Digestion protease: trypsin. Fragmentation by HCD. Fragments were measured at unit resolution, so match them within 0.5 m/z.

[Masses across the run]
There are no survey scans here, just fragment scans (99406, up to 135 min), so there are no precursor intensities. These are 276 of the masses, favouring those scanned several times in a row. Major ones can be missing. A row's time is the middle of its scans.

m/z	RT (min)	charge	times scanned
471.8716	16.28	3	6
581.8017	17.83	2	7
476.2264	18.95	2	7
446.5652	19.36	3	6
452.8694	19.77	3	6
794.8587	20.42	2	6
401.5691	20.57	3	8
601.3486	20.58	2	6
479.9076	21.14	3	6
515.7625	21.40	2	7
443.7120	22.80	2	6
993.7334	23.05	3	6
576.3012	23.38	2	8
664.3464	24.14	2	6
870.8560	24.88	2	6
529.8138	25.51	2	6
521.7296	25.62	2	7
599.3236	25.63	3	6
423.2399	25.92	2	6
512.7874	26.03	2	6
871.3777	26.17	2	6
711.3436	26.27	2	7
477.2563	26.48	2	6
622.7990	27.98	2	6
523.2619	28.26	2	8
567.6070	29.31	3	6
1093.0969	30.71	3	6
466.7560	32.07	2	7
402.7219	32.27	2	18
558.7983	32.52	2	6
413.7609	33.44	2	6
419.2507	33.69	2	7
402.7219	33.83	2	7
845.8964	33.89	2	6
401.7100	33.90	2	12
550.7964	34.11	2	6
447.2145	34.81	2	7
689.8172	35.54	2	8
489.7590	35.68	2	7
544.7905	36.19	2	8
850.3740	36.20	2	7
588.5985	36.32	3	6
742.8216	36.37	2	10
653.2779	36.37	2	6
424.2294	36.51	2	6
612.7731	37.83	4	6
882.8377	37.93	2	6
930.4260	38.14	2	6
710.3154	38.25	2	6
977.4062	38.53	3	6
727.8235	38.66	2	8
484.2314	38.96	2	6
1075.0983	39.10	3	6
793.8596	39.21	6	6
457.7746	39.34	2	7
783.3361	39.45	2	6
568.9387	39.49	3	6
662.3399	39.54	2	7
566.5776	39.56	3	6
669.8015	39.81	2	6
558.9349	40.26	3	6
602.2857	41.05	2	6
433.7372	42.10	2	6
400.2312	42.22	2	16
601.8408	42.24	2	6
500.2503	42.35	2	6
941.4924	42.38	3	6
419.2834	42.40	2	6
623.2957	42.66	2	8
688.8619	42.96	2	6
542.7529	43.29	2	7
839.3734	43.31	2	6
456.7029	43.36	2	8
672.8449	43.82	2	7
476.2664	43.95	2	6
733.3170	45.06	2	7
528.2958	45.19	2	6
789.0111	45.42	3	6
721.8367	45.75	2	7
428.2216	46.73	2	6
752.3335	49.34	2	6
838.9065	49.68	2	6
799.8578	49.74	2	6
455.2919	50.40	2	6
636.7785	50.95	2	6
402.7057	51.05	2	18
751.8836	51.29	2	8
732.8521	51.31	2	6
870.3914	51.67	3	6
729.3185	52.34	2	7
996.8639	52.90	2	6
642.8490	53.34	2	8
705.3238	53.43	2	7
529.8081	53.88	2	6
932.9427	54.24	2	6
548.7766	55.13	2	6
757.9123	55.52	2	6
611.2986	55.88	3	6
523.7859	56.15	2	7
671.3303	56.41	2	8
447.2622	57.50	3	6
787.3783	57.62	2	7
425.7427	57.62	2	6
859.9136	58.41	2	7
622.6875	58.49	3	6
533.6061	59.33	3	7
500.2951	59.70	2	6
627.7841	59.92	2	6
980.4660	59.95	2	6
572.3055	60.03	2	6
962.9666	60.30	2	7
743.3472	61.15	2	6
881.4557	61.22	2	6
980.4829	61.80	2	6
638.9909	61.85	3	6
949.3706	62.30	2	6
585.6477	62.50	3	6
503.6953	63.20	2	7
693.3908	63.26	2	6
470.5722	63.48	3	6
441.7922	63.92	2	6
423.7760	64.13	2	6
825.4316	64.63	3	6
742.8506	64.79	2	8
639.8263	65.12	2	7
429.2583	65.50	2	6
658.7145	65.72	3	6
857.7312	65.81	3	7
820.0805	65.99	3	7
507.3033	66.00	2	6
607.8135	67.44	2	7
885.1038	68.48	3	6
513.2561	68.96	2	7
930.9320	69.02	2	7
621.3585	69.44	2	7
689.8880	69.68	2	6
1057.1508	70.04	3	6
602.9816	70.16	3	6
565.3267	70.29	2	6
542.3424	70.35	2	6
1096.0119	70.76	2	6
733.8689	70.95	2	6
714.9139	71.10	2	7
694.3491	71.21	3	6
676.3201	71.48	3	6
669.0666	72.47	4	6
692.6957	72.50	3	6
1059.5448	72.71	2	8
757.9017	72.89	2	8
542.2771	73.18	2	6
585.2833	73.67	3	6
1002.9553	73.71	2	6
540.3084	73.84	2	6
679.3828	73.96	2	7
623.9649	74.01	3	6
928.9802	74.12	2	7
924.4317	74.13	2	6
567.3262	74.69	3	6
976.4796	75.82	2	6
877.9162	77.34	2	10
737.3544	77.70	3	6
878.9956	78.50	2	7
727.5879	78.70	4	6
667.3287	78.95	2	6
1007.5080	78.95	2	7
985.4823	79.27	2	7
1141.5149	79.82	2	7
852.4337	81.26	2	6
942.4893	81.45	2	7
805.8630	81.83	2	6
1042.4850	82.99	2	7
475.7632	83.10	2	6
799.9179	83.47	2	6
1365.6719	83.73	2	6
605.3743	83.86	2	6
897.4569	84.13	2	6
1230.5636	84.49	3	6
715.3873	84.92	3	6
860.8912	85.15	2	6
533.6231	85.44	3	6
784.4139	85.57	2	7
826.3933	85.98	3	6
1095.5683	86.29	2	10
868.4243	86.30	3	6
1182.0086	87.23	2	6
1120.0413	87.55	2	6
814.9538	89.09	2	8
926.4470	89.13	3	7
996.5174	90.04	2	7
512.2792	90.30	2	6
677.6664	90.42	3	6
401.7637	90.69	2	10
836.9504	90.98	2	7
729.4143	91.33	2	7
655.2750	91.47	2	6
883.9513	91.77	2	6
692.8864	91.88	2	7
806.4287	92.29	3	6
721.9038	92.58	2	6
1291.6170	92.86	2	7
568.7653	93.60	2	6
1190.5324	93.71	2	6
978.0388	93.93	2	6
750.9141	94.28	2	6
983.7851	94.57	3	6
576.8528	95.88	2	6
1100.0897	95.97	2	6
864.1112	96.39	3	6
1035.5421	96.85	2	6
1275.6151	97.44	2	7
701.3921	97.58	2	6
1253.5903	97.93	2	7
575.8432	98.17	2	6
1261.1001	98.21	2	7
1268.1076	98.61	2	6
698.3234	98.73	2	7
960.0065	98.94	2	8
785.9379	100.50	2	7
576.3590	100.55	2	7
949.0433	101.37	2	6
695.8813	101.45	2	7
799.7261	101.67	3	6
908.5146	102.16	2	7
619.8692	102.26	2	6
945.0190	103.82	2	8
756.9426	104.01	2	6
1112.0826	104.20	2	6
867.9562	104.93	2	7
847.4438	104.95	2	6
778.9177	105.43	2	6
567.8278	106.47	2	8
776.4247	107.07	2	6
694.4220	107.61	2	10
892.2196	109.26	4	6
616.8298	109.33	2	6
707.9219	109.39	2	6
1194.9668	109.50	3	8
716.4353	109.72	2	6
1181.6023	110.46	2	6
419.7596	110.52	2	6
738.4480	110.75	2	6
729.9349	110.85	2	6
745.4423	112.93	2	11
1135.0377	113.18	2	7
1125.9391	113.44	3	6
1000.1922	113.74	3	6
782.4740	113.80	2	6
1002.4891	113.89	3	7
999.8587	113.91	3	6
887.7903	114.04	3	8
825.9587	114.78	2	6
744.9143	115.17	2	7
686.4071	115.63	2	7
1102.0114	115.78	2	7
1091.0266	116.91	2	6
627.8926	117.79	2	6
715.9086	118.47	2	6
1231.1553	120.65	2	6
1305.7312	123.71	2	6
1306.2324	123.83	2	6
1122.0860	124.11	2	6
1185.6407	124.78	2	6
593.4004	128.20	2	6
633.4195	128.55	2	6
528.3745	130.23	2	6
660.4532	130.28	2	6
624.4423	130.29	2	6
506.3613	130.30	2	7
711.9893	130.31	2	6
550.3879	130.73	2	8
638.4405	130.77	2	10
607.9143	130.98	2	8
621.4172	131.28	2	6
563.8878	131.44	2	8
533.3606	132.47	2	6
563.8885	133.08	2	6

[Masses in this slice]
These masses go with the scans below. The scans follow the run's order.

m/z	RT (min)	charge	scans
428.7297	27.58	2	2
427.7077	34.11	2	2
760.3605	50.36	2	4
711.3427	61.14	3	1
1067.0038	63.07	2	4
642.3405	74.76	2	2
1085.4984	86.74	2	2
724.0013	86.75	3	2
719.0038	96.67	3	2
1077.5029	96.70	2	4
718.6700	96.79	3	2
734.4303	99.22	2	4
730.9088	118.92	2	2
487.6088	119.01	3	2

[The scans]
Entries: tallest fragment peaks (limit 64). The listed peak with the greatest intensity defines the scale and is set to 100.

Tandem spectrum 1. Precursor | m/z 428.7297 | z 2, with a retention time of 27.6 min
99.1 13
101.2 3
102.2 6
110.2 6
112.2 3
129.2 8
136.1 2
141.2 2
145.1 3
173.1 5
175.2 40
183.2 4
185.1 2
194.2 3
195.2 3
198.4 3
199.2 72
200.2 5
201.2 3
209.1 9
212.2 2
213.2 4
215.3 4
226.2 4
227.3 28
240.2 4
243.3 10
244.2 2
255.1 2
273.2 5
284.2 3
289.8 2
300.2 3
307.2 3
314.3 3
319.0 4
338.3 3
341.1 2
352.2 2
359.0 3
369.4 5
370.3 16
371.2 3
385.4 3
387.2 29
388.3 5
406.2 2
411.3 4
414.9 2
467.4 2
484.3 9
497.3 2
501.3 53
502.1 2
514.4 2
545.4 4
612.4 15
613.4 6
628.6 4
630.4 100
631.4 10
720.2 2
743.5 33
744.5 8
Peptide call: LLENPDR (high, 99%)
Peak identities:
99.1 13 ?
101.2 3 ?
102.2 6 ?
110.2 6 ?
112.2 3 ?
129.2 8 ?
136.1 2 ?
141.2 2 ?
145.1 3 ?
173.1 5 ?
175.2 40 y_1
183.2 4 ?
185.1 2 ?
194.2 3 ?
195.2 3 ?
198.4 3 ?
199.2 72 a_2
200.2 5 ?
201.2 3 ?
209.1 9 b_2-H2O
212.2 2 ?
213.2 4 ?
215.3 4 ?
226.2 4 ?
227.3 28 b_2
240.2 4 ?
243.3 10 ?
244.2 2 ?
255.1 2 ?
273.2 5 y_2-NH3
284.2 3 ?
289.8 2 ?
300.2 3 ?
307.2 3 ?
314.3 3 ?
319.0 4 ?
338.3 3 b_3-H2O
341.1 2 ?
352.2 2 ?
359.0 3 ?
369.4 5 ?
370.3 16 y_3-NH3
371.2 3 y_3-NH3 13C
385.4 3 ?
387.2 29 y_3
388.3 5 y_3 13C
406.2 2 ?
411.3 4 ?
414.9 2 ?
467.4 2 ?
484.3 9 y_4-NH3
497.3 2 ?
501.3 53 y_4
502.1 2 ?
514.4 2 ?
545.4 4 ?
612.4 15 y_5-H2O
613.4 6 ?
628.6 4 ?
630.4 100 y_5
631.4 10 y_5 13C
720.2 2 ?
743.5 33 y_6
744.5 8 y_6 13C

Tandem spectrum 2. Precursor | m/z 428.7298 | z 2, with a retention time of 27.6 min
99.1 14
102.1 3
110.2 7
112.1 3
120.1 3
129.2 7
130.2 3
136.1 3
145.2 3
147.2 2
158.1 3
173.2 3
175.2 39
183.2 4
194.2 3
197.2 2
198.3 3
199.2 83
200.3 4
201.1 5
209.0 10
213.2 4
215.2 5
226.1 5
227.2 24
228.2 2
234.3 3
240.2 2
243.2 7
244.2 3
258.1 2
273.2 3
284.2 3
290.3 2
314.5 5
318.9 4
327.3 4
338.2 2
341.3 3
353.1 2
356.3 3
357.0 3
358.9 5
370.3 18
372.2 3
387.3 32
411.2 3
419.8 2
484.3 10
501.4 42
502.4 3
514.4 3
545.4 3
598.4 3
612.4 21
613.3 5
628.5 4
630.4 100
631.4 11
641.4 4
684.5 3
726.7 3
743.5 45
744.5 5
The same precursor as scan 1 and at about the same time. Recurring here: scan 1's b_2, y_1, y_3, y_4, y_5 and y_6.
Peptide call: LLENPDR (high, 99%)
Peak identities:
99.1 14 ?
102.1 3 ?
110.2 7 ?
112.1 3 ?
120.1 3 ?
129.2 7 ?
130.2 3 ?
136.1 3 ?
145.2 3 ?
147.2 2 ?
158.1 3 y_1-NH3
173.2 3 ?
175.2 39 y_1
183.2 4 ?
194.2 3 ?
197.2 2 ?
198.3 3 ?
199.2 83 a_2
200.3 4 ?
201.1 5 ?
209.0 10 ?
213.2 4 ?
215.2 5 ?
226.1 5 ?
227.2 24 b_2
228.2 2 ?
234.3 3 ?
240.2 2 ?
243.2 7 ?
244.2 3 ?
258.1 2 ?
273.2 3 y_2-NH3
284.2 3 ?
290.3 2 y_2
314.5 5 ?
318.9 4 ?
327.3 4 ?
338.2 2 b_3-H2O
341.3 3 ?
353.1 2 ?
356.3 3 b_3
357.0 3 ?
358.9 5 ?
370.3 18 y_3-NH3
372.2 3 ?
387.3 32 y_3
411.2 3 ?
419.8 2 ?
484.3 10 y_4-NH3
501.4 42 y_4
502.4 3 y_4 13C
514.4 3 ?
545.4 3 ?
598.4 3 ?
612.4 21 y_5-H2O
613.3 5 ?
628.5 4 ?
630.4 100 y_5
631.4 11 y_5 13C
641.4 4 ?
684.5 3 ?
726.7 3 ?
743.5 45 y_6
744.5 5 y_6 13C

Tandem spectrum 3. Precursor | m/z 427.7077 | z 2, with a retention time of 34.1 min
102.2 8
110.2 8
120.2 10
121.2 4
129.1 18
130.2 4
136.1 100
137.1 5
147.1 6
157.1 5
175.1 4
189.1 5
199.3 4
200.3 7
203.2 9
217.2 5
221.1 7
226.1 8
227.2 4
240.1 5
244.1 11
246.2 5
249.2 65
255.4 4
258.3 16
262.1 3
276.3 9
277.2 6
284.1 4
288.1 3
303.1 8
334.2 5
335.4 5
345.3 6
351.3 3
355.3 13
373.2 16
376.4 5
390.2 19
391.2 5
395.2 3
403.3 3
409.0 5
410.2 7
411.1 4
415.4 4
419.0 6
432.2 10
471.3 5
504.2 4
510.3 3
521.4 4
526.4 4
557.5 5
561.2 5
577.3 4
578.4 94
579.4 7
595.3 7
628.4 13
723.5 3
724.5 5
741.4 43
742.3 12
Peptide call: LYGMNEK (high, 99%)
Peak identities:
102.2 8 ?
110.2 8 ?
120.2 10 ?
121.2 4 ?
129.1 18 y_1-H2O
130.2 4 ?
136.1 100 Y immonium
137.1 5 ?
147.1 6 y_1
157.1 5 ?
175.1 4 ?
189.1 5 ?
199.3 4 ?
200.3 7 ?
203.2 9 ?
217.2 5 ?
221.1 7 ?
226.1 8 ?
227.2 4 ?
240.1 5 ?
244.1 11 ?
246.2 5 ?
249.2 65 a_2
255.4 4 ?
258.3 16 y_2-H2O
262.1 3 ?
276.3 9 y_2
277.2 6 ?
284.1 4 ?
288.1 3 ?
303.1 8 ?
334.2 5 b_3
335.4 5 ?
345.3 6 ?
351.3 3 ?
355.3 13 ?
373.2 16 y_3-NH3
376.4 5 ?
390.2 19 y_3
391.2 5 y_3 13C
395.2 3 ?
403.3 3 ?
409.0 5 ?
410.2 7 ?
411.1 4 ?
415.4 4 ?
419.0 6 ?
432.2 10 ?
471.3 5 ?
504.2 4 ?
510.3 3 ?
521.4 4 y_4
526.4 4 ?
557.5 5 ?
561.2 5 ?
577.3 4 ?
578.4 94 y_5
579.4 7 ?
595.3 7 ?
628.4 13 ?
723.5 3 y_6-H2O
724.5 5 ?
741.4 43 y_6
742.3 12 y_6 13C

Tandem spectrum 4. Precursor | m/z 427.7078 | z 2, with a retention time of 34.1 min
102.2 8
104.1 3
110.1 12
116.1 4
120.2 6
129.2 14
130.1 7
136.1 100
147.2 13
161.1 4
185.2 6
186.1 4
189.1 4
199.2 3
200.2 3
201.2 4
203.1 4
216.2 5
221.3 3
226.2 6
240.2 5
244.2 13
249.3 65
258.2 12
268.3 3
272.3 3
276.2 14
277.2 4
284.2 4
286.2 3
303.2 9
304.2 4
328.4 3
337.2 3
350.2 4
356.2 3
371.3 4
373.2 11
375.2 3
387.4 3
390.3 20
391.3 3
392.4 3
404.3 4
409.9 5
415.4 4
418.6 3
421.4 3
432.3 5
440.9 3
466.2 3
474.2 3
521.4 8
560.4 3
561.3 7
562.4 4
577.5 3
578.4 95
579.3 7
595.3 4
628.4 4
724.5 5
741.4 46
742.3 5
Same precursor as scan 3 and at about the same time. Recurring here: that scan's y_1, y_2, y_3, y_4, y_5 and y_6.
Peptide call: LYGMNEK (high, 99%)
Peak identities:
102.2 8 ?
104.1 3 M immonium
110.1 12 ?
116.1 4 ?
120.2 6 ?
129.2 14 y_1-H2O
130.1 7 ?
136.1 100 Y immonium
147.2 13 y_1
161.1 4 ?
185.2 6 ?
186.1 4 ?
189.1 4 ?
199.2 3 ?
200.2 3 ?
201.2 4 ?
203.1 4 ?
216.2 5 ?
221.3 3 ?
226.2 6 ?
240.2 5 ?
244.2 13 ?
249.3 65 a_2
258.2 12 y_2-H2O
268.3 3 ?
272.3 3 ?
276.2 14 y_2
277.2 4 ?
284.2 4 ?
286.2 3 ?
303.2 9 ?
304.2 4 ?
328.4 3 ?
337.2 3 ?
350.2 4 ?
356.2 3 ?
371.3 4 ?
373.2 11 y_3-NH3
375.2 3 ?
387.4 3 ?
390.3 20 y_3
391.3 3 y_3 13C
392.4 3 ?
404.3 4 ?
409.9 5 ?
415.4 4 ?
418.6 3 ?
421.4 3 ?
432.3 5 ?
440.9 3 ?
466.2 3 ?
474.2 3 ?
521.4 8 y_4
560.4 3 y_5-H2O
561.3 7 ?
562.4 4 ?
577.5 3 ?
578.4 95 y_5
579.3 7 ?
595.3 4 ?
628.4 4 ?
724.5 5 ?
741.4 46 y_6
742.3 5 y_6 13C

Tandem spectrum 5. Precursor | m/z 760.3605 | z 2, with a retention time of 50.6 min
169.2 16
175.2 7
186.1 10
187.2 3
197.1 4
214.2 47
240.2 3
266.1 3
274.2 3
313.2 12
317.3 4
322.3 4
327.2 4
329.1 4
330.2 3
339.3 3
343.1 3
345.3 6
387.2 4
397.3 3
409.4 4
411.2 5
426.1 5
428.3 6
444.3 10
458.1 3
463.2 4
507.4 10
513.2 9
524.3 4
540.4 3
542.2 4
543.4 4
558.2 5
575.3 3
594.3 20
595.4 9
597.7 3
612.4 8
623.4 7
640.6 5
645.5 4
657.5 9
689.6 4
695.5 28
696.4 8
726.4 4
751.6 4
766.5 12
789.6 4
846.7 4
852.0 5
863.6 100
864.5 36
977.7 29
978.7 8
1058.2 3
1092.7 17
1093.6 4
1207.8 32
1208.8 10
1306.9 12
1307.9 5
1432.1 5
Peptide call: VNVDDNPATSGQFR (high, 99%)
Peak identities:
169.2 16 ?
175.2 7 y_1
186.1 10 a_2
187.2 3 ?
197.1 4 b_2-NH3
214.2 47 b_2
240.2 3 ?
266.1 3 ?
274.2 3 ?
313.2 12 b_3
317.3 4 ?
322.3 4 y_2
327.2 4 ?
329.1 4 ?
330.2 3 ?
339.3 3 ?
343.1 3 ?
345.3 6 ?
387.2 4 ?
397.3 3 ?
409.4 4 ?
411.2 5 b_4-NH3
426.1 5 ?
428.3 6 b_4
444.3 10 ?
458.1 3 ?
463.2 4 ?
507.4 10 y_4
513.2 9 ?
524.3 4 ?
540.4 3 ?
542.2 4 ?
543.4 4 ?
558.2 5 ?
575.3 3 ?
594.3 20 y_5
595.4 9 y_5 13C
597.7 3 ?
612.4 8 ?
623.4 7 ?
640.6 5 ?
645.5 4 ?
657.5 9 b_6
689.6 4 ?
695.5 28 y_6
696.4 8 y_6 13C
726.4 4 a_7
751.6 4 precursor-H2O²⁺
766.5 12 y_7
789.6 4 ?
846.7 4 ?
852.0 5 ?
863.6 100 y_8
864.5 36 y_8 13C
977.7 29 y_9
978.7 8 y_9 13C
1058.2 3 ?
1092.7 17 y_10
1093.6 4 y_10 13C
1207.8 32 y_11
1208.8 10 y_11 13C
1306.9 12 y_12
1307.9 5 y_12 13C
1432.1 5 ?

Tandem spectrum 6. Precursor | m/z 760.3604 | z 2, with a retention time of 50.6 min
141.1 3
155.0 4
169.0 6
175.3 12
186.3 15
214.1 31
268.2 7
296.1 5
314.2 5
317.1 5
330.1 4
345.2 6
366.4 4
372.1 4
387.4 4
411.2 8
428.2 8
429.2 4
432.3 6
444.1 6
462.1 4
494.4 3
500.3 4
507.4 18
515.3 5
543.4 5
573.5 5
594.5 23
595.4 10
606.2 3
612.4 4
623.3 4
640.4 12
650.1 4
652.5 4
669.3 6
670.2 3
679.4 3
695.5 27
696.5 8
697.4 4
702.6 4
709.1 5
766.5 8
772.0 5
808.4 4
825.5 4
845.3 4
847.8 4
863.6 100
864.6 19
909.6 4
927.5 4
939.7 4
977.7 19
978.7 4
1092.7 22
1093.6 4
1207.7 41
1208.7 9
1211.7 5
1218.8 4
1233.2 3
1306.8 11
Same precursor as scan 5 and at about the same time. Recurring here: scan 5's y_5, y_6, y_7, y_8, y_9, y_10, y_11 and y_12.
Peptide call: VNVDDNPATSGQFR (high, 99%)
Peak identities:
141.1 3 ?
155.0 4 ?
169.0 6 ?
175.3 12 y_1
186.3 15 a_2
214.1 31 b_2
268.2 7 ?
296.1 5 ?
314.2 5 ?
317.1 5 ?
330.1 4 ?
345.2 6 ?
366.4 4 ?
372.1 4 ?
387.4 4 ?
411.2 8 ?
428.2 8 b_4
429.2 4 ?
432.3 6 ?
444.1 6 ?
462.1 4 ?
494.4 3 ?
500.3 4 ?
507.4 18 y_4
515.3 5 ?
543.4 5 b_5
573.5 5 ?
594.5 23 y_5
595.4 10 y_5 13C
606.2 3 ?
612.4 4 ?
623.3 4 ?
640.4 12 b_6-NH3
650.1 4 ?
652.5 4 ?
669.3 6 ?
670.2 3 ?
679.4 3 ?
695.5 27 y_6
696.5 8 y_6 13C
697.4 4 ?
702.6 4 ?
709.1 5 ?
766.5 8 y_7
772.0 5 ?
808.4 4 b_8-NH3
825.5 4 b_8
845.3 4 ?
847.8 4 ?
863.6 100 y_8
864.6 19 y_8 13C
909.6 4 b_9-NH3
927.5 4 ?
939.7 4 ?
977.7 19 y_9
978.7 4 y_9 13C
1092.7 22 y_10
1093.6 4 y_10 13C
1207.7 41 y_11
1208.7 9 y_11 13C
1211.7 5 ?
1218.8 4 ?
1233.2 3 ?
1306.8 11 y_12

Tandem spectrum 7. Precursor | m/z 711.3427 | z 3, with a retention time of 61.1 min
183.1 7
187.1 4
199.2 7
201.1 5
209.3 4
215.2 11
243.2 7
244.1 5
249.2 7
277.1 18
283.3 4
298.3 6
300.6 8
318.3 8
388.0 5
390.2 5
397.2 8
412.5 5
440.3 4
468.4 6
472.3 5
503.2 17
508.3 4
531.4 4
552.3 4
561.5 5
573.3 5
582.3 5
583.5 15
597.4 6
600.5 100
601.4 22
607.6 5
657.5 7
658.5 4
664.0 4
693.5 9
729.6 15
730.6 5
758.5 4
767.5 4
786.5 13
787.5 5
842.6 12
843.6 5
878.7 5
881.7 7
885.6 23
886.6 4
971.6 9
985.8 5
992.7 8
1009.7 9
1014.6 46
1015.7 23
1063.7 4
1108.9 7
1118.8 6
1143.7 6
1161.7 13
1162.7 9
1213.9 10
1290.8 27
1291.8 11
Peptide call: KLNEGDEVEFEIEPGQNGK (high, 99%)
Peak identities:
183.1 7 ?
187.1 4 ?
199.2 7 ?
201.1 5 ?
209.3 4 ?
215.2 11 ?
243.2 7 ?
244.1 5 ?
249.2 7 ?
277.1 18 ?
283.3 4 ?
298.3 6 ?
300.6 8 ?
318.3 8 y_3
388.0 5 ?
390.2 5 ?
397.2 8 ?
412.5 5 ?
440.3 4 ?
468.4 6 b_4-NH3
472.3 5 ?
503.2 17 y_5
508.3 4 ?
531.4 4 ?
552.3 4 ?
561.5 5 ?
573.3 5 ?
582.3 5 ?
583.5 15 y_6-NH3
597.4 6 ?
600.5 100 y_6
601.4 22 y_6 13C
607.6 5 ?
657.5 7 b_6
658.5 4 ?
664.0 4 ?
693.5 9 b_12-H2O²⁺
729.6 15 y_7
730.6 5 y_7 13C
758.5 4 ?
767.5 4 ?
786.5 13 b_7
787.5 5 b_7 13C
842.6 12 y_8
843.6 5 y_8 13C
878.7 5 ?
881.7 7 ?
885.6 23 b_8
886.6 4 b_8 13C
971.6 9 y_9
985.8 5 ?
992.7 8 ?
1009.7 9 ?
1014.6 46 b_9
1015.7 23 b_9 13C
1063.7 4 ?
1108.9 7 ?
1118.8 6 y_10
1143.7 6 b_10-H2O
1161.7 13 b_10
1162.7 9 b_10 13C
1213.9 10 ?
1290.8 27 b_11
1291.8 11 b_11 13C

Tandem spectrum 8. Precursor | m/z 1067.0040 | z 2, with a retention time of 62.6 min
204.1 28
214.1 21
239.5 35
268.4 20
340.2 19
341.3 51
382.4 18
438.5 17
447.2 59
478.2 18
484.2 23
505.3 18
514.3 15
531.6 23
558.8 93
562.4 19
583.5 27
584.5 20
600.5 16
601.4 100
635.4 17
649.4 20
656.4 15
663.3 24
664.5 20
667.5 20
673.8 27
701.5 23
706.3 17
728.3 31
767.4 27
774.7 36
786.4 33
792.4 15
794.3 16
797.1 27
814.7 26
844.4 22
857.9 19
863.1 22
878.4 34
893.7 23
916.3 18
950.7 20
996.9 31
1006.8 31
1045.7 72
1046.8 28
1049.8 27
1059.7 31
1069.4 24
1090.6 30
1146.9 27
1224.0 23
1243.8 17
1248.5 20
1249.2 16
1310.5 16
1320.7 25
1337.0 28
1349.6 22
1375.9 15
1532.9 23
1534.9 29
Peptide call: not identified

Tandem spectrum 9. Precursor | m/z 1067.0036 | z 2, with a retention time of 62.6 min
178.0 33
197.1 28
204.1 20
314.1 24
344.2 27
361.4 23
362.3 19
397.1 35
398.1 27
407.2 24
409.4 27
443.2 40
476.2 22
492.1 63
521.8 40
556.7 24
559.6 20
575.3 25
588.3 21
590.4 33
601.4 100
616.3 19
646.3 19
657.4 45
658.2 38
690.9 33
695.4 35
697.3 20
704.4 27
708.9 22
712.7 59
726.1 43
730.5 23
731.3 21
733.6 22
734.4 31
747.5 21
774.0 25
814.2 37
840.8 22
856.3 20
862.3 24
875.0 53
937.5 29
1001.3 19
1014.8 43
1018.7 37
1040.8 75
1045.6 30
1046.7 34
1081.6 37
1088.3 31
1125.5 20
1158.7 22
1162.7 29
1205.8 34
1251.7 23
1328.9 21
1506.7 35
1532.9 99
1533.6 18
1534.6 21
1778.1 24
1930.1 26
Peptide call: KLNEGDEVEFEIEPGQN[+0.9840]GK (very low, 30%)
Peak identities:
178.0 33 ?
197.1 28 ?
204.1 20 y_2
314.1 24 ?
344.2 27 ?
361.4 23 ?
362.3 19 ?
397.1 35 ?
398.1 27 ?
407.2 24 ?
409.4 27 ?
443.2 40 ?
476.2 22 ?
492.1 63 ?
521.8 40 ?
556.7 24 ?
559.6 20 ?
575.3 25 ?
588.3 21 ?
590.4 33 ?
601.4 100 y_6
616.3 19 ?
646.3 19 ?
657.4 45 b_6
658.2 38 ?
690.9 33 ?
695.4 35 ?
697.3 20 ?
704.4 27 ?
708.9 22 ?
712.7 59 ?
726.1 43 ?
730.5 23 y_7
731.3 21 ?
733.6 22 ?
734.4 31 ?
747.5 21 ?
774.0 25 ?
814.2 37 ?
840.8 22 ?
856.3 20 ?
862.3 24 ?
875.0 53 ?
937.5 29 ?
1001.3 19 ?
1014.8 43 b_9
1018.7 37 ?
1040.8 75 ?
1045.6 30 ?
1046.7 34 ?
1081.6 37 ?
1088.3 31 ?
1125.5 20 ?
1158.7 22 ?
1162.7 29 ?
1205.8 34 ?
1251.7 23 ?
1328.9 21 ?
1506.7 35 ?
1532.9 99 b_13
1533.6 18 ?
1534.6 21 ?
1778.1 24 y_16
1930.1 26 b_17

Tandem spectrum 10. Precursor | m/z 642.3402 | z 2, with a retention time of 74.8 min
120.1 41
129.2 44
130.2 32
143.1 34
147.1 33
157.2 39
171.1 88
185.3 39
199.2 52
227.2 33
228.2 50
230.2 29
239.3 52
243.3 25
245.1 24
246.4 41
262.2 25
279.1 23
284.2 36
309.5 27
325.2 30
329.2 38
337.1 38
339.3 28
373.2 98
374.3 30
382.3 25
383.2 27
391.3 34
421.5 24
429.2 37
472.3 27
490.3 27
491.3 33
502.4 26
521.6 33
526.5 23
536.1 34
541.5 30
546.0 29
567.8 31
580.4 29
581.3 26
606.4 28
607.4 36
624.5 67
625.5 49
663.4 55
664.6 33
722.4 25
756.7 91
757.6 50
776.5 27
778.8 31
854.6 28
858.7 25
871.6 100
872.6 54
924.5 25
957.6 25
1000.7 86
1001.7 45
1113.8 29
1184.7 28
Peptide call: VALEDGGPWLAR (high, 99%)
Peak identities:
120.1 41 ?
129.2 44 ?
130.2 32 ?
143.1 34 a_2
147.1 33 ?
157.2 39 y_1-H2O
171.1 88 b_2
185.3 39 ?
199.2 52 ?
227.2 33 ?
228.2 50 y_2-H2O
230.2 29 ?
239.3 52 ?
243.3 25 ?
245.1 24 ?
246.4 41 y_2
262.2 25 ?
279.1 23 ?
284.2 36 b_3
309.5 27 ?
325.2 30 ?
329.2 38 ?
337.1 38 ?
339.3 28 ?
373.2 98 ?
374.3 30 ?
382.3 25 ?
383.2 27 ?
391.3 34 ?
421.5 24 ?
429.2 37 ?
472.3 27 ?
490.3 27 ?
491.3 33 ?
502.4 26 ?
521.6 33 ?
526.5 23 ?
536.1 34 ?
541.5 30 ?
546.0 29 ?
567.8 31 ?
580.4 29 ?
581.3 26 ?
606.4 28 ?
607.4 36 ?
624.5 67 y_5-H2O or b_7-H2O
625.5 49 ?
663.4 55 ?
664.6 33 ?
722.4 25 ?
756.7 91 y_7
757.6 50 y_7 13C
776.5 27 ?
778.8 31 ?
854.6 28 y_8-NH3
858.7 25 ?
871.6 100 y_8
872.6 54 y_8 13C
924.5 25 ?
957.6 25 ?
1000.7 86 y_9
1001.7 45 y_9 13C
1113.8 29 y_10
1184.7 28 y_11

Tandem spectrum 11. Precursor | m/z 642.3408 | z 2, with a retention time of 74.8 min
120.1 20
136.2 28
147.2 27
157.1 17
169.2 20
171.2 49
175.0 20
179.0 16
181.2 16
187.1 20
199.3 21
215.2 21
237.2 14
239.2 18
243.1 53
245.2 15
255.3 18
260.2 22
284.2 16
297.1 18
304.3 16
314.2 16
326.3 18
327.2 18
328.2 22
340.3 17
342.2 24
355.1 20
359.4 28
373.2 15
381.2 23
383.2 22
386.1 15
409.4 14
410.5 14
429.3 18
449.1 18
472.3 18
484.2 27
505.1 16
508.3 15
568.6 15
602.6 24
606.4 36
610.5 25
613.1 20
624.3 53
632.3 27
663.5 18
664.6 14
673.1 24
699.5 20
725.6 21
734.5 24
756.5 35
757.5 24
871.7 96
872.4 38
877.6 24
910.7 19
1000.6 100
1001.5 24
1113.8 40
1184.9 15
The same precursor as scan 10 and at about the same time. Recurring here: that scan's b_2, b_3, y_7, y_8, y_9 and y_10.
Peptide call: VALEDGGPWLAR (high, 99%)
Peak identities:
120.1 20 ?
136.2 28 ?
147.2 27 ?
157.1 17 ?
169.2 20 ?
171.2 49 b_2
175.0 20 ?
179.0 16 ?
181.2 16 ?
187.1 20 ?
199.3 21 ?
215.2 21 ?
237.2 14 ?
239.2 18 ?
243.1 53 ?
245.2 15 ?
255.3 18 ?
260.2 22 ?
284.2 16 b_3
297.1 18 ?
304.3 16 ?
314.2 16 ?
326.3 18 ?
327.2 18 ?
328.2 22 ?
340.3 17 ?
342.2 24 ?
355.1 20 ?
359.4 28 y_3
373.2 15 ?
381.2 23 ?
383.2 22 ?
386.1 15 ?
409.4 14 ?
410.5 14 ?
429.3 18 ?
449.1 18 ?
472.3 18 ?
484.2 27 ?
505.1 16 ?
508.3 15 ?
568.6 15 ?
602.6 24 ?
606.4 36 ?
610.5 25 ?
613.1 20 ?
624.3 53 b_7-H2O or y_5-H2O
632.3 27 ?
663.5 18 ?
664.6 14 ?
673.1 24 ?
699.5 20 y_6
725.6 21 ?
734.5 24 ?
756.5 35 y_7
757.5 24 ?
871.7 96 y_8
872.4 38 ?
877.6 24 ?
910.7 19 ?
1000.6 100 y_9
1001.5 24 y_9 13C
1113.8 40 y_10
1184.9 15 ?

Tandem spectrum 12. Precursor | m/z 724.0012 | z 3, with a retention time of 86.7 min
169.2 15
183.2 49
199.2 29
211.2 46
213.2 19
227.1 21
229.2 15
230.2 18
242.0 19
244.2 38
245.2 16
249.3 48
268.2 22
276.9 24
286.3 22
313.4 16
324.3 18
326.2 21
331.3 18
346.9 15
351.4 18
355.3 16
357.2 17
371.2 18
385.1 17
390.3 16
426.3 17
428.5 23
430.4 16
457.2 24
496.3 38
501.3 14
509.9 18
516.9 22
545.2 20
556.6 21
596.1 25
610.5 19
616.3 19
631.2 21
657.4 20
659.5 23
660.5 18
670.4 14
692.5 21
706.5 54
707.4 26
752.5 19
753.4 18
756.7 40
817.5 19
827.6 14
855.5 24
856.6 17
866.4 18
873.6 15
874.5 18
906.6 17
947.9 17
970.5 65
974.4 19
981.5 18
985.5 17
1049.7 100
Peptide call: GDPLLYTPDEVDYM[+15.9949]DVSPK (high, 99%)
Peak identities:
169.2 15 ?
183.2 49 ?
199.2 29 ?
211.2 46 ?
213.2 19 ?
227.1 21 ?
229.2 15 ?
230.2 18 ?
242.0 19 ?
244.2 38 y_2
245.2 16 ?
249.3 48 ?
268.2 22 ?
276.9 24 ?
286.3 22 ?
313.4 16 ?
324.3 18 ?
326.2 21 ?
331.3 18 y_3
346.9 15 y_6²⁺
351.4 18 ?
355.3 16 a_4
357.2 17 ?
371.2 18 ?
385.1 17 ?
390.3 16 ?
426.3 17 ?
428.5 23 y_7²⁺
430.4 16 y_4
457.2 24 ?
496.3 38 b_5
501.3 14 ?
509.9 18 ?
516.9 22 ?
545.2 20 ?
556.6 21 ?
596.1 25 ?
610.5 19 ?
616.3 19 ?
631.2 21 ?
657.4 20 y_11²⁺
659.5 23 b_6
660.5 18 ?
670.4 14 ?
692.5 21 y_6
706.5 54 ?
707.4 26 ?
752.5 19 ?
753.4 18 ?
756.7 40 y_13²⁺
817.5 19 ?
827.6 14 ?
855.5 24 y_7
856.6 17 ?
866.4 18 ?
873.6 15 ?
874.5 18 ?
906.6 17 ?
947.9 17 ?
970.5 65 y_8
974.4 19 ?
981.5 18 ?
985.5 17 ?
1049.7 100 ?

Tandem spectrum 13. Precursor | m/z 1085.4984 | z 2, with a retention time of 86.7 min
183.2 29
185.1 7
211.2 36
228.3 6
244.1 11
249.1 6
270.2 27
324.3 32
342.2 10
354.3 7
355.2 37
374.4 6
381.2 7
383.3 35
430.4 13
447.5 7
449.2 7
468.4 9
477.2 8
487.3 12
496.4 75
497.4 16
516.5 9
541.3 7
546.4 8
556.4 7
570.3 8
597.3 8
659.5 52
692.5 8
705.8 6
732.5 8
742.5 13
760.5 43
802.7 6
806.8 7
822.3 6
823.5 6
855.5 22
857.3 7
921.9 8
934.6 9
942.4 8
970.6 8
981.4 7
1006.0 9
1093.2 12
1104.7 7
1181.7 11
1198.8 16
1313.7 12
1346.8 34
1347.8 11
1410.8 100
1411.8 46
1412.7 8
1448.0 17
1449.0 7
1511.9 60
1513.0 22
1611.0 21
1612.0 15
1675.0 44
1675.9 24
Same neutral mass as scan 12, at another charge and at about the same time. Shared peaks include scan 12's b_5, b_6, y_2, y_4, y_6, y_7 and y_8.
Peptide call: GDPLLYTPDEVDYM[+15.9949]DVSPK (high, 99%)
Peak identities:
183.2 29 ?
185.1 7 ?
211.2 36 ?
228.3 6 ?
244.1 11 y_2
249.1 6 ?
270.2 27 b_3
324.3 32 ?
342.2 10 ?
354.3 7 ?
355.2 37 a_4
374.4 6 ?
381.2 7 ?
383.3 35 b_4
430.4 13 y_4
447.5 7 ?
449.2 7 ?
468.4 9 a_5
477.2 8 ?
487.3 12 ?
496.4 75 b_5
497.4 16 b_5 13C
516.5 9 ?
541.3 7 ?
546.4 8 ?
556.4 7 ?
570.3 8 ?
597.3 8 ?
659.5 52 b_6
692.5 8 y_6
705.8 6 y_12²⁺
732.5 8 a_7
742.5 13 b_7-H2O
760.5 43 b_7
802.7 6 ?
806.8 7 ?
822.3 6 ?
823.5 6 ?
855.5 22 y_7
857.3 7 ?
921.9 8 ?
934.6 9 ?
942.4 8 ?
970.6 8 y_8
981.4 7 ?
1006.0 9 ?
1093.2 12 ?
1104.7 7 ?
1181.7 11 y_10-NH3
1198.8 16 y_10
1313.7 12 y_11
1346.8 34 ?
1347.8 11 ?
1410.8 100 y_12
1411.8 46 y_12 13C
1412.7 8 ?
1448.0 17 ?
1449.0 7 ?
1511.9 60 y_13
1513.0 22 y_13 13C
1611.0 21 ?
1612.0 15 ?
1675.0 44 y_14
1675.9 24 y_14 13C

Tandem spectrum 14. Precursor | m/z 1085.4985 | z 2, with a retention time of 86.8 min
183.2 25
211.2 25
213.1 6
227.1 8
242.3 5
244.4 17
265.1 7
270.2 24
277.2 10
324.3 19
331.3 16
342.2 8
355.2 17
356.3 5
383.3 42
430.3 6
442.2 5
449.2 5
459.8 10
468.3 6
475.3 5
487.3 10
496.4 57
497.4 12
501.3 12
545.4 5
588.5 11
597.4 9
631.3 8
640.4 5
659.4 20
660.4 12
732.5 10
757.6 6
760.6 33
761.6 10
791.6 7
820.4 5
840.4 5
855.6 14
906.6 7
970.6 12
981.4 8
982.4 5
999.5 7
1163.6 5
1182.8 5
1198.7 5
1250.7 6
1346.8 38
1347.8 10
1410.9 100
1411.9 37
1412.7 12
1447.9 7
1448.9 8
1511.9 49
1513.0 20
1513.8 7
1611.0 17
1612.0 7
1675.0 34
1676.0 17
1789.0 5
Same precursor as scan 13 and at about the same time. Shared peaks include scan 13's y_2, y_4, y_7, y_8, y_10, y_12, y_13 and y_14.
Peptide call: GDPLLYTPDEVDYM[+15.9949]DVSPK (high, 99%)
Peak identities:
183.2 25 ?
211.2 25 ?
213.1 6 ?
227.1 8 ?
242.3 5 a_3
244.4 17 y_2
265.1 7 ?
270.2 24 b_3
277.2 10 ?
324.3 19 ?
331.3 16 y_3
342.2 8 ?
355.2 17 a_4
356.3 5 ?
383.3 42 b_4
430.3 6 y_4
442.2 5 ?
449.2 5 ?
459.8 10 ?
468.3 6 a_5
475.3 5 ?
487.3 10 ?
496.4 57 b_5
497.4 12 b_5 13C
501.3 12 ?
545.4 5 y_5
588.5 11 ?
597.4 9 ?
631.3 8 ?
640.4 5 ?
659.4 20 b_6
660.4 12 ?
732.5 10 a_7
757.6 6 ?
760.6 33 b_7
761.6 10 b_7 13C
791.6 7 ?
820.4 5 ?
840.4 5 ?
855.6 14 y_7
906.6 7 ?
970.6 12 y_8
981.4 8 ?
982.4 5 ?
999.5 7 y_17²⁺
1163.6 5 ?
1182.8 5 b_11-H2O
1198.7 5 y_10
1250.7 6 ?
1346.8 38 ?
1347.8 10 ?
1410.9 100 y_12
1411.9 37 y_12 13C
1412.7 12 ?
1447.9 7 ?
1448.9 8 ?
1511.9 49 y_13
1513.0 20 y_13 13C
1513.8 7 ?
1611.0 17 ?
1612.0 7 ?
1675.0 34 y_14
1676.0 17 y_14 13C
1789.0 5 ?

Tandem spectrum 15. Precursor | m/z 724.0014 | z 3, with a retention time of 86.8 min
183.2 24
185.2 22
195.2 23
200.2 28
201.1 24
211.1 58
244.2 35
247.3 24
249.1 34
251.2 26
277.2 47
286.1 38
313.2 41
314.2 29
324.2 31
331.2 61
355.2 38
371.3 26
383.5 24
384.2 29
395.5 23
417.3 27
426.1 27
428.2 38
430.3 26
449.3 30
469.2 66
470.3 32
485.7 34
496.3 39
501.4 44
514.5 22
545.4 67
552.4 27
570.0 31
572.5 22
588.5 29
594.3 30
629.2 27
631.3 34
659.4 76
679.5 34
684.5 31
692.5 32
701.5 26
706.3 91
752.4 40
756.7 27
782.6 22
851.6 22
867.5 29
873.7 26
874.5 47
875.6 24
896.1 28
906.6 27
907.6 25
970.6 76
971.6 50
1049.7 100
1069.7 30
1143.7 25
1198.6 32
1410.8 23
The same neutral mass as scan 14, in a different charge state and at about the same time. Shared peaks include that scan's b_5, b_6, y_2, y_3, y_4, y_5, y_8 and y_10.
Peptide call: GDPLLYTPDEVDYM[+15.9949]DVSPK (high, 99%)
Peak identities:
183.2 24 ?
185.2 22 ?
195.2 23 ?
200.2 28 ?
201.1 24 ?
211.1 58 ?
244.2 35 y_2
247.3 24 ?
249.1 34 ?
251.2 26 ?
277.2 47 ?
286.1 38 ?
313.2 41 ?
314.2 29 ?
324.2 31 ?
331.2 61 y_3
355.2 38 ?
371.3 26 ?
383.5 24 ?
384.2 29 ?
395.5 23 ?
417.3 27 ?
426.1 27 ?
428.2 38 y_7²⁺
430.3 26 y_4
449.3 30 ?
469.2 66 ?
470.3 32 ?
485.7 34 ?
496.3 39 b_5
501.4 44 ?
514.5 22 ?
545.4 67 y_5
552.4 27 ?
570.0 31 ?
572.5 22 ?
588.5 29 ?
594.3 30 ?
629.2 27 ?
631.3 34 ?
659.4 76 b_6
679.5 34 ?
684.5 31 ?
692.5 32 y_6
701.5 26 ?
706.3 91 y_12²⁺
752.4 40 ?
756.7 27 y_13²⁺
782.6 22 ?
851.6 22 ?
867.5 29 ?
873.7 26 ?
874.5 47 ?
875.6 24 ?
896.1 28 ?
906.6 27 ?
907.6 25 ?
970.6 76 y_8
971.6 50 y_8 13C
1049.7 100 ?
1069.7 30 y_9
1143.7 25 ?
1198.6 32 y_10
1410.8 23 ?

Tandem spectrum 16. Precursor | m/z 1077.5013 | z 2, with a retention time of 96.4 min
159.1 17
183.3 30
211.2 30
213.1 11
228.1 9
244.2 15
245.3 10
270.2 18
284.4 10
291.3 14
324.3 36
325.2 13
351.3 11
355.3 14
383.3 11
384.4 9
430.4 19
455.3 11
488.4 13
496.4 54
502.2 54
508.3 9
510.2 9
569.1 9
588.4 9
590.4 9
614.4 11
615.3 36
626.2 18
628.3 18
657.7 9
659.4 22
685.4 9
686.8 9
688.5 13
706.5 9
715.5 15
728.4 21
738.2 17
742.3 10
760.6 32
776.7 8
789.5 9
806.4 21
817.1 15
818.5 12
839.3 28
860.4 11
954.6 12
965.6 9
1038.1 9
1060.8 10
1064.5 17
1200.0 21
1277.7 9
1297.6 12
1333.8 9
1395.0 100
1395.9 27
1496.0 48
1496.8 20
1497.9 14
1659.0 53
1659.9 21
Against scan 12, the neutral mass is about 15.99 Da lighter. Recurring here: scan 12's b_5, b_6, y_2 and y_4. Shifted by that mass: that scan's y_8 to 954.6.
Peptide call: GDPLLYTPDEVDYMDVSPK (high, 99%)
Peak identities:
159.1 17 ?
183.3 30 ?
211.2 30 ?
213.1 11 ?
228.1 9 ?
244.2 15 y_2
245.3 10 ?
270.2 18 b_3
284.4 10 ?
291.3 14 ?
324.3 36 ?
325.2 13 ?
351.3 11 ?
355.3 14 a_4
383.3 11 b_4
384.4 9 ?
430.4 19 y_4
455.3 11 ?
488.4 13 ?
496.4 54 b_5
502.2 54 ?
508.3 9 ?
510.2 9 ?
569.1 9 ?
588.4 9 ?
590.4 9 ?
614.4 11 ?
615.3 36 ?
626.2 18 ?
628.3 18 ?
657.7 9 ?
659.4 22 b_6
685.4 9 ?
686.8 9 ?
688.5 13 ?
706.5 9 ?
715.5 15 ?
728.4 21 ?
738.2 17 ?
742.3 10 b_7-H2O
760.6 32 b_7
776.7 8 ?
789.5 9 ?
806.4 21 ?
817.1 15 ?
818.5 12 ?
839.3 28 ?
860.4 11 ?
954.6 12 y_8
965.6 9 ?
1038.1 9 ?
1060.8 10 ?
1064.5 17 ?
1200.0 21 ?
1277.7 9 ?
1297.6 12 y_11
1333.8 9 ?
1395.0 100 y_12
1395.9 27 y_12 13C
1496.0 48 y_13
1496.8 20 y_13 13C
1497.9 14 ?
1659.0 53 y_14
1659.9 21 y_14 13C

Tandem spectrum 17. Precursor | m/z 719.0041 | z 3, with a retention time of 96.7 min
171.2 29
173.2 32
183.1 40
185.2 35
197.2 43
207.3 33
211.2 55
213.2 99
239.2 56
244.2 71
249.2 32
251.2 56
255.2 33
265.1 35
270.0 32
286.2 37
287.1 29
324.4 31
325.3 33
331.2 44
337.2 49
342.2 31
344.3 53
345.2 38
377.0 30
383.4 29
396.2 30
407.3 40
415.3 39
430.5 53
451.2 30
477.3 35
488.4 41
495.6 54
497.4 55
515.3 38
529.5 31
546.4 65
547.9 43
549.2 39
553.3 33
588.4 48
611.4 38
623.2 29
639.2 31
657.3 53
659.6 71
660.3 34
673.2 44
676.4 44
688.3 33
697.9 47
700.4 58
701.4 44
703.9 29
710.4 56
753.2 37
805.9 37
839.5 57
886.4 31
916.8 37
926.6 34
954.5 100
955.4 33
Peptide call: GDPLLYTPDEVDYMDVSPK picked at isotope +1 (high, 99%)
Peak identities:
171.2 29 ?
173.2 32 b_2
183.1 40 ?
185.2 35 ?
197.2 43 ?
207.3 33 ?
211.2 55 ?
213.2 99 ?
239.2 56 ?
244.2 71 y_2
249.2 32 ?
251.2 56 ?
255.2 33 ?
265.1 35 ?
270.0 32 ?
286.2 37 ?
287.1 29 ?
324.4 31 ?
325.3 33 ?
331.2 44 y_3
337.2 49 ?
342.2 31 ?
344.3 53 ?
345.2 38 ?
377.0 30 ?
383.4 29 b_4
396.2 30 ?
407.3 40 ?
415.3 39 ?
430.5 53 y_4
451.2 30 ?
477.3 35 ?
488.4 41 ?
495.6 54 ?
497.4 55 ?
515.3 38 ?
529.5 31 ?
546.4 65 ?
547.9 43 ?
549.2 39 ?
553.3 33 ?
588.4 48 ?
611.4 38 ?
623.2 29 ?
639.2 31 ?
657.3 53 ?
659.6 71 b_6
660.3 34 ?
673.2 44 ?
676.4 44 y_6
688.3 33 ?
697.9 47 y_12²⁺
700.4 58 ?
701.4 44 ?
703.9 29 ?
710.4 56 ?
753.2 37 ?
805.9 37 ?
839.5 57 y_7
886.4 31 ?
916.8 37 ?
926.6 34 ?
954.5 100 y_8
955.4 33 y_8 13C

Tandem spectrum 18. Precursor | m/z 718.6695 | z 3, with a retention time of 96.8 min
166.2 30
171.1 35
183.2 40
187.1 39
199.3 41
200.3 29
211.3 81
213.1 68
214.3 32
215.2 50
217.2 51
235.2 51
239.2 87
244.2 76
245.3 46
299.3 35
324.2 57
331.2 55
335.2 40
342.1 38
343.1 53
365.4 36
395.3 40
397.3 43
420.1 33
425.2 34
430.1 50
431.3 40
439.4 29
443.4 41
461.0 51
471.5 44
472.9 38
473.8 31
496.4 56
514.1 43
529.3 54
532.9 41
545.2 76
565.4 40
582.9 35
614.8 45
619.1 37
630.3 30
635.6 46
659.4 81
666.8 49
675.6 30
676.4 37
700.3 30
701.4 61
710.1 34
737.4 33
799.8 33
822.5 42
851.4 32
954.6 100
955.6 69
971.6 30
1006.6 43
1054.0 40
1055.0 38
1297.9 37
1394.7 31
Same neutral mass as scan 16, at another charge and at about the same time. Recurring here: scan 16's b_5, b_6, y_2, y_4, y_8 and y_12.
Peptide call: GDPLLYTPDEVDYMDVSPK (high, 99%)
Peak identities:
166.2 30 ?
171.1 35 ?
183.2 40 ?
187.1 39 ?
199.3 41 ?
200.3 29 ?
211.3 81 ?
213.1 68 ?
214.3 32 ?
215.2 50 ?
217.2 51 ?
235.2 51 ?
239.2 87 ?
244.2 76 y_2
245.3 46 ?
299.3 35 ?
324.2 57 ?
331.2 55 y_3
335.2 40 ?
342.1 38 ?
343.1 53 ?
365.4 36 ?
395.3 40 ?
397.3 43 ?
420.1 33 ?
425.2 34 ?
430.1 50 y_4
431.3 40 ?
439.4 29 ?
443.4 41 ?
461.0 51 ?
471.5 44 ?
472.9 38 ?
473.8 31 ?
496.4 56 b_5
514.1 43 ?
529.3 54 ?
532.9 41 ?
545.2 76 y_5
565.4 40 ?
582.9 35 ?
614.8 45 ?
619.1 37 ?
630.3 30 ?
635.6 46 ?
659.4 81 b_6
666.8 49 ?
675.6 30 ?
676.4 37 y_6
700.3 30 ?
701.4 61 ?
710.1 34 ?
737.4 33 ?
799.8 33 ?
822.5 42 ?
851.4 32 ?
954.6 100 y_8
955.6 69 y_8 13C
971.6 30 ?
1006.6 43 ?
1054.0 40 ?
1055.0 38 ?
1297.9 37 ?
1394.7 31 y_12

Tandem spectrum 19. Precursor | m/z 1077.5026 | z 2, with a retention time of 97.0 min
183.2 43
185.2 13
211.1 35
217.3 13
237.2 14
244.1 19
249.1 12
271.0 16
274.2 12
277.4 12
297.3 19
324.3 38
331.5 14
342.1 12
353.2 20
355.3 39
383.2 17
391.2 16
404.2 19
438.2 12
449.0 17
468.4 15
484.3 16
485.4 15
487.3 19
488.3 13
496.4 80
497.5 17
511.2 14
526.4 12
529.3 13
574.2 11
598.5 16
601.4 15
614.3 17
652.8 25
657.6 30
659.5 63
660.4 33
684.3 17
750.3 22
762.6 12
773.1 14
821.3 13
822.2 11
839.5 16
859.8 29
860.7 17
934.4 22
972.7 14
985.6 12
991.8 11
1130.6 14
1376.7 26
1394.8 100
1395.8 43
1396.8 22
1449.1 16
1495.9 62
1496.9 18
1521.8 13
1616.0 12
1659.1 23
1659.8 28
The same precursor as scan 16. Recurring here: that scan's b_4, b_5, b_6, y_2, y_12 and y_13.
Peptide call: GDPLLYTPDEVDYMDVSPK (high, 99%)
Peak identities:
183.2 43 ?
185.2 13 ?
211.1 35 ?
217.3 13 ?
237.2 14 ?
244.1 19 y_2
249.1 12 ?
271.0 16 ?
274.2 12 ?
277.4 12 ?
297.3 19 ?
324.3 38 ?
331.5 14 y_3
342.1 12 ?
353.2 20 ?
355.3 39 a_4
383.2 17 b_4
391.2 16 ?
404.2 19 ?
438.2 12 ?
449.0 17 ?
468.4 15 a_5
484.3 16 ?
485.4 15 ?
487.3 19 ?
488.3 13 ?
496.4 80 b_5
497.5 17 b_5 13C
511.2 14 ?
526.4 12 ?
529.3 13 ?
574.2 11 ?
598.5 16 ?
601.4 15 ?
614.3 17 ?
652.8 25 ?
657.6 30 ?
659.5 63 b_6
660.4 33 b_6 13C
684.3 17 ?
750.3 22 ?
762.6 12 ?
773.1 14 ?
821.3 13 ?
822.2 11 ?
839.5 16 y_7 or b_8-H2O
859.8 29 ?
860.7 17 ?
934.4 22 ?
972.7 14 b_9
985.6 12 ?
991.8 11 y_17²⁺
1130.6 14 ?
1376.7 26 y_12-H2O
1394.8 100 y_12
1395.8 43 y_12 13C
1396.8 22 ?
1449.1 16 ?
1495.9 62 y_13
1496.9 18 y_13 13C
1521.8 13 ?
1616.0 12 ?
1659.1 23 ?
1659.8 28 ?

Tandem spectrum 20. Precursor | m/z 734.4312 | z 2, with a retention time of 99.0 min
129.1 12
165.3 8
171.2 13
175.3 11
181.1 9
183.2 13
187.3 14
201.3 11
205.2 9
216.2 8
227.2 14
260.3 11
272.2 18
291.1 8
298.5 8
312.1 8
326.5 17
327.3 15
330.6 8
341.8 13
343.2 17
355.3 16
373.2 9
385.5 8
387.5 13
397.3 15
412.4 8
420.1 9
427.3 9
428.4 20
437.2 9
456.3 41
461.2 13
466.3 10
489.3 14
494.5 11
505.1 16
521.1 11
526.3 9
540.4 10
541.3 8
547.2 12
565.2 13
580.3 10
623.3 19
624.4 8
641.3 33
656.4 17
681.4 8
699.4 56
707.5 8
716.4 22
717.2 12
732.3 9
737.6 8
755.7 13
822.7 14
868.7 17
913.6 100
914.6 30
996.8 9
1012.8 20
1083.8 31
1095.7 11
Peptide call: SALLAVPNVTDVLR (fairly high, 90%)
Peak identities:
129.1 12 ?
165.3 8 ?
171.2 13 ?
175.3 11 y_1
181.1 9 ?
183.2 13 ?
187.3 14 ?
201.3 11 ?
205.2 9 ?
216.2 8 ?
227.2 14 ?
260.3 11 ?
272.2 18 b_3
291.1 8 ?
298.5 8 ?
312.1 8 ?
326.5 17 ?
327.3 15 ?
330.6 8 ?
341.8 13 ?
343.2 17 ?
355.3 16 ?
373.2 9 ?
385.5 8 b_4
387.5 13 y_3
397.3 15 ?
412.4 8 ?
420.1 9 ?
427.3 9 ?
428.4 20 a_5
437.2 9 ?
456.3 41 b_5
461.2 13 ?
466.3 10 ?
489.3 14 ?
494.5 11 ?
505.1 16 ?
521.1 11 ?
526.3 9 ?
540.4 10 ?
541.3 8 ?
547.2 12 ?
565.2 13 ?
580.3 10 ?
623.3 19 ?
624.4 8 ?
641.3 33 ?
656.4 17 ?
681.4 8 ?
699.4 56 ?
707.5 8 ?
716.4 22 ?
717.2 12 ?
732.3 9 ?
737.6 8 ?
755.7 13 ?
822.7 14 ?
868.7 17 ?
913.6 100 y_8
914.6 30 y_8 13C
996.8 9 ?
1012.8 20 y_9
1083.8 31 y_10
1095.7 11 ?

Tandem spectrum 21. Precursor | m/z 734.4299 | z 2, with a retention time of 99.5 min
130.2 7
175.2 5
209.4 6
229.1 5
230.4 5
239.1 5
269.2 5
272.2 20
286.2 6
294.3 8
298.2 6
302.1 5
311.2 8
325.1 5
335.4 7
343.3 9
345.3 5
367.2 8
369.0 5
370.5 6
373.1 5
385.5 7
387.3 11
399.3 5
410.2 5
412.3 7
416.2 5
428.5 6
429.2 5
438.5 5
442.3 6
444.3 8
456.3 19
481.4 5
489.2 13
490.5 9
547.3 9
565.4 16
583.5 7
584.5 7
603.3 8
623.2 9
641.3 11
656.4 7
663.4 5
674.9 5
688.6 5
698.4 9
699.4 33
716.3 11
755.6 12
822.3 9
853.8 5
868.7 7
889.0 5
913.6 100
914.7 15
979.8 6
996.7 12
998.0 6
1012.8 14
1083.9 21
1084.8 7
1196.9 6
Same precursor as scan 20. Recurring here: scan 20's b_3, b_4, b_5, y_1, y_3, y_8, y_9 and y_10.
Peptide call: SALLAVPNVTDVLR (high, 99%)
Peak identities:
130.2 7 ?
175.2 5 y_1
209.4 6 ?
229.1 5 ?
230.4 5 ?
239.1 5 ?
269.2 5 ?
272.2 20 b_3
286.2 6 ?
294.3 8 ?
298.2 6 ?
302.1 5 ?
311.2 8 ?
325.1 5 ?
335.4 7 ?
343.3 9 ?
345.3 5 ?
367.2 8 b_4-H2O
369.0 5 ?
370.5 6 ?
373.1 5 ?
385.5 7 b_4
387.3 11 y_3
399.3 5 ?
410.2 5 ?
412.3 7 ?
416.2 5 ?
428.5 6 ?
429.2 5 ?
438.5 5 b_5-H2O
442.3 6 ?
444.3 8 ?
456.3 19 b_5
481.4 5 ?
489.2 13 ?
490.5 9 ?
547.3 9 ?
565.4 16 ?
583.5 7 ?
584.5 7 ?
603.3 8 y_5
623.2 9 ?
641.3 11 ?
656.4 7 ?
663.4 5 ?
674.9 5 ?
688.6 5 ?
698.4 9 ?
699.4 33 ?
716.3 11 ?
755.6 12 ?
822.3 9 ?
853.8 5 ?
868.7 7 ?
889.0 5 ?
913.6 100 y_8
914.7 15 y_8 13C
979.8 6 ?
996.7 12 ?
998.0 6 ?
1012.8 14 y_9
1083.9 21 y_10
1084.8 7 y_10 13C
1196.9 6 y_11

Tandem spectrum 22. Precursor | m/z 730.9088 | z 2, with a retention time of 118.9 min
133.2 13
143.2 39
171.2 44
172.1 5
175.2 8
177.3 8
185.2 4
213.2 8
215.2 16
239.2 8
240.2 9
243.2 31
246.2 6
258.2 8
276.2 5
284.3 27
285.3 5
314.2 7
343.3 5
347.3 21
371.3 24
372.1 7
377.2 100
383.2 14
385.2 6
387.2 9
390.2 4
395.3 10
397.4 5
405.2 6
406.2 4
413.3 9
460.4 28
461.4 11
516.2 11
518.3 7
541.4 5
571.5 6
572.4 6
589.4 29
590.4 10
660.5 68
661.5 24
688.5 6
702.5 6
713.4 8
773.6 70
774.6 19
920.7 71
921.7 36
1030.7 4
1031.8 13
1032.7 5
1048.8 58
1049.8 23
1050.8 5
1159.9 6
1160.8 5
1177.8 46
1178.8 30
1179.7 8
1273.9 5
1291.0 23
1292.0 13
Peptide call: AVLEQFLAELTAR (high, 99%)
Peak identities:
133.2 13 ?
143.2 39 a_2
171.2 44 b_2
172.1 5 ?
175.2 8 y_1
177.3 8 ?
185.2 4 ?
213.2 8 ?
215.2 16 ?
239.2 8 ?
240.2 9 ?
243.2 31 ?
246.2 6 y_2
258.2 8 ?
276.2 5 ?
284.3 27 b_3
285.3 5 ?
314.2 7 ?
343.3 5 ?
347.3 21 y_3
371.3 24 ?
372.1 7 ?
377.2 100 ?
383.2 14 ?
385.2 6 ?
387.2 9 ?
390.2 4 ?
395.3 10 b_4-H2O
397.4 5 ?
405.2 6 ?
406.2 4 ?
413.3 9 b_4
460.4 28 y_4
461.4 11 y_4 13C
516.2 11 y_9-H2O²⁺
518.3 7 ?
541.4 5 b_5
571.5 6 y_5-H2O
572.4 6 y_5-NH3
589.4 29 y_5
590.4 10 y_5 13C
660.5 68 y_6
661.5 24 y_6 13C
688.5 6 b_6
702.5 6 ?
713.4 8 ?
773.6 70 y_7
774.6 19 y_7 13C
920.7 71 y_8
921.7 36 y_8 13C
1030.7 4 y_9-H2O
1031.8 13 y_9-NH3
1032.7 5 y_9-NH3 13C
1048.8 58 y_9
1049.8 23 y_9 13C
1050.8 5 ?
1159.9 6 y_10-H2O
1160.8 5 ?
1177.8 46 y_10
1178.8 30 y_10 13C
1179.7 8 ?
1273.9 5 y_11-NH3
1291.0 23 y_11
1292.0 13 y_11 13C

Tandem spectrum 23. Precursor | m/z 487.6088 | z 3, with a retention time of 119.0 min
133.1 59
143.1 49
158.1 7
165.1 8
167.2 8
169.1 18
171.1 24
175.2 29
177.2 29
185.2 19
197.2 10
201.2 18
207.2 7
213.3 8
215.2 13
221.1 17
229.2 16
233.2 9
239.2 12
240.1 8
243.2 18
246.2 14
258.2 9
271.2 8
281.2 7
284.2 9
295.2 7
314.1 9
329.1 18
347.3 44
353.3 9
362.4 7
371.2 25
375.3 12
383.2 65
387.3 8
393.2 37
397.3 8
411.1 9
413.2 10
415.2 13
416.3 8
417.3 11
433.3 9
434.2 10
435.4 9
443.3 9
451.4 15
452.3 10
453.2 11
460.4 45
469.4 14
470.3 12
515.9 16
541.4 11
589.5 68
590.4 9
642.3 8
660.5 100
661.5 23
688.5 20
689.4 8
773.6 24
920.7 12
Same neutral mass as scan 22, in a different charge state and at about the same time. The peaks in common include scan 22's y_1, y_2, y_3, y_4, y_5, y_6, y_7 and y_8.
Peptide call: AVLEQFLAELTAR (high, 99%)
Peak identities:
133.1 59 ?
143.1 49 a_2
158.1 7 y_1-NH3
165.1 8 ?
167.2 8 ?
169.1 18 ?
171.1 24 ?
175.2 29 y_1
177.2 29 ?
185.2 19 ?
197.2 10 ?
201.2 18 ?
207.2 7 b_4²⁺
213.3 8 ?
215.2 13 ?
221.1 17 ?
229.2 16 y_2-NH3
233.2 9 ?
239.2 12 ?
240.1 8 ?
243.2 18 ?
246.2 14 y_2
258.2 9 ?
271.2 8 ?
281.2 7 ?
284.2 9 ?
295.2 7 y_5²⁺
314.1 9 ?
329.1 18 ?
347.3 44 y_3
353.3 9 ?
362.4 7 ?
371.2 25 ?
375.3 12 ?
383.2 65 ?
387.3 8 y_7²⁺
393.2 37 ?
397.3 8 ?
411.1 9 ?
413.2 10 ?
415.2 13 ?
416.3 8 ?
417.3 11 ?
433.3 9 ?
434.2 10 ?
435.4 9 ?
443.3 9 y_4-NH3
451.4 15 ?
452.3 10 ?
453.2 11 ?
460.4 45 y_4
469.4 14 ?
470.3 12 ?
515.9 16 ?
541.4 11 b_5
589.5 68 y_5
590.4 9 y_5 13C
642.3 8 ?
660.5 100 y_6
661.5 23 y_6 13C
688.5 20 b_6
689.4 8 b_6 13C
773.6 24 y_7
920.7 12 y_8

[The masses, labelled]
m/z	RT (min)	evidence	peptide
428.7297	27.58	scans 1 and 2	LLENPDR
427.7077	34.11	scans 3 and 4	LYGMNEK
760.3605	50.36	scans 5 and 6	VNVDDNPATSGQFR
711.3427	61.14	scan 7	KLNEGDEVEFEIEPGQNGK
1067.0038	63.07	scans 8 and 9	KLNEGDEVEFEIEPGQN[+0.9840]GK (only a guess)
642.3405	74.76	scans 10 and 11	VALEDGGPWLAR
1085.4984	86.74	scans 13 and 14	GDPLLYTPDEVDYM[+15.9949]DVSPK
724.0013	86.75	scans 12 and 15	GDPLLYTPDEVDYM[+15.9949]DVSPK
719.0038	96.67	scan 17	GDPLLYTPDEVDYMDVSPK picked at isotope +1
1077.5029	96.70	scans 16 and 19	GDPLLYTPDEVDYMDVSPK
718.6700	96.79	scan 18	GDPLLYTPDEVDYMDVSPK
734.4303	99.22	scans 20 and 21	SALLAVPNVTDVLR
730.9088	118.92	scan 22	AVLEQFLAELTAR
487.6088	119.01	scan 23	AVLEQFLAELTAR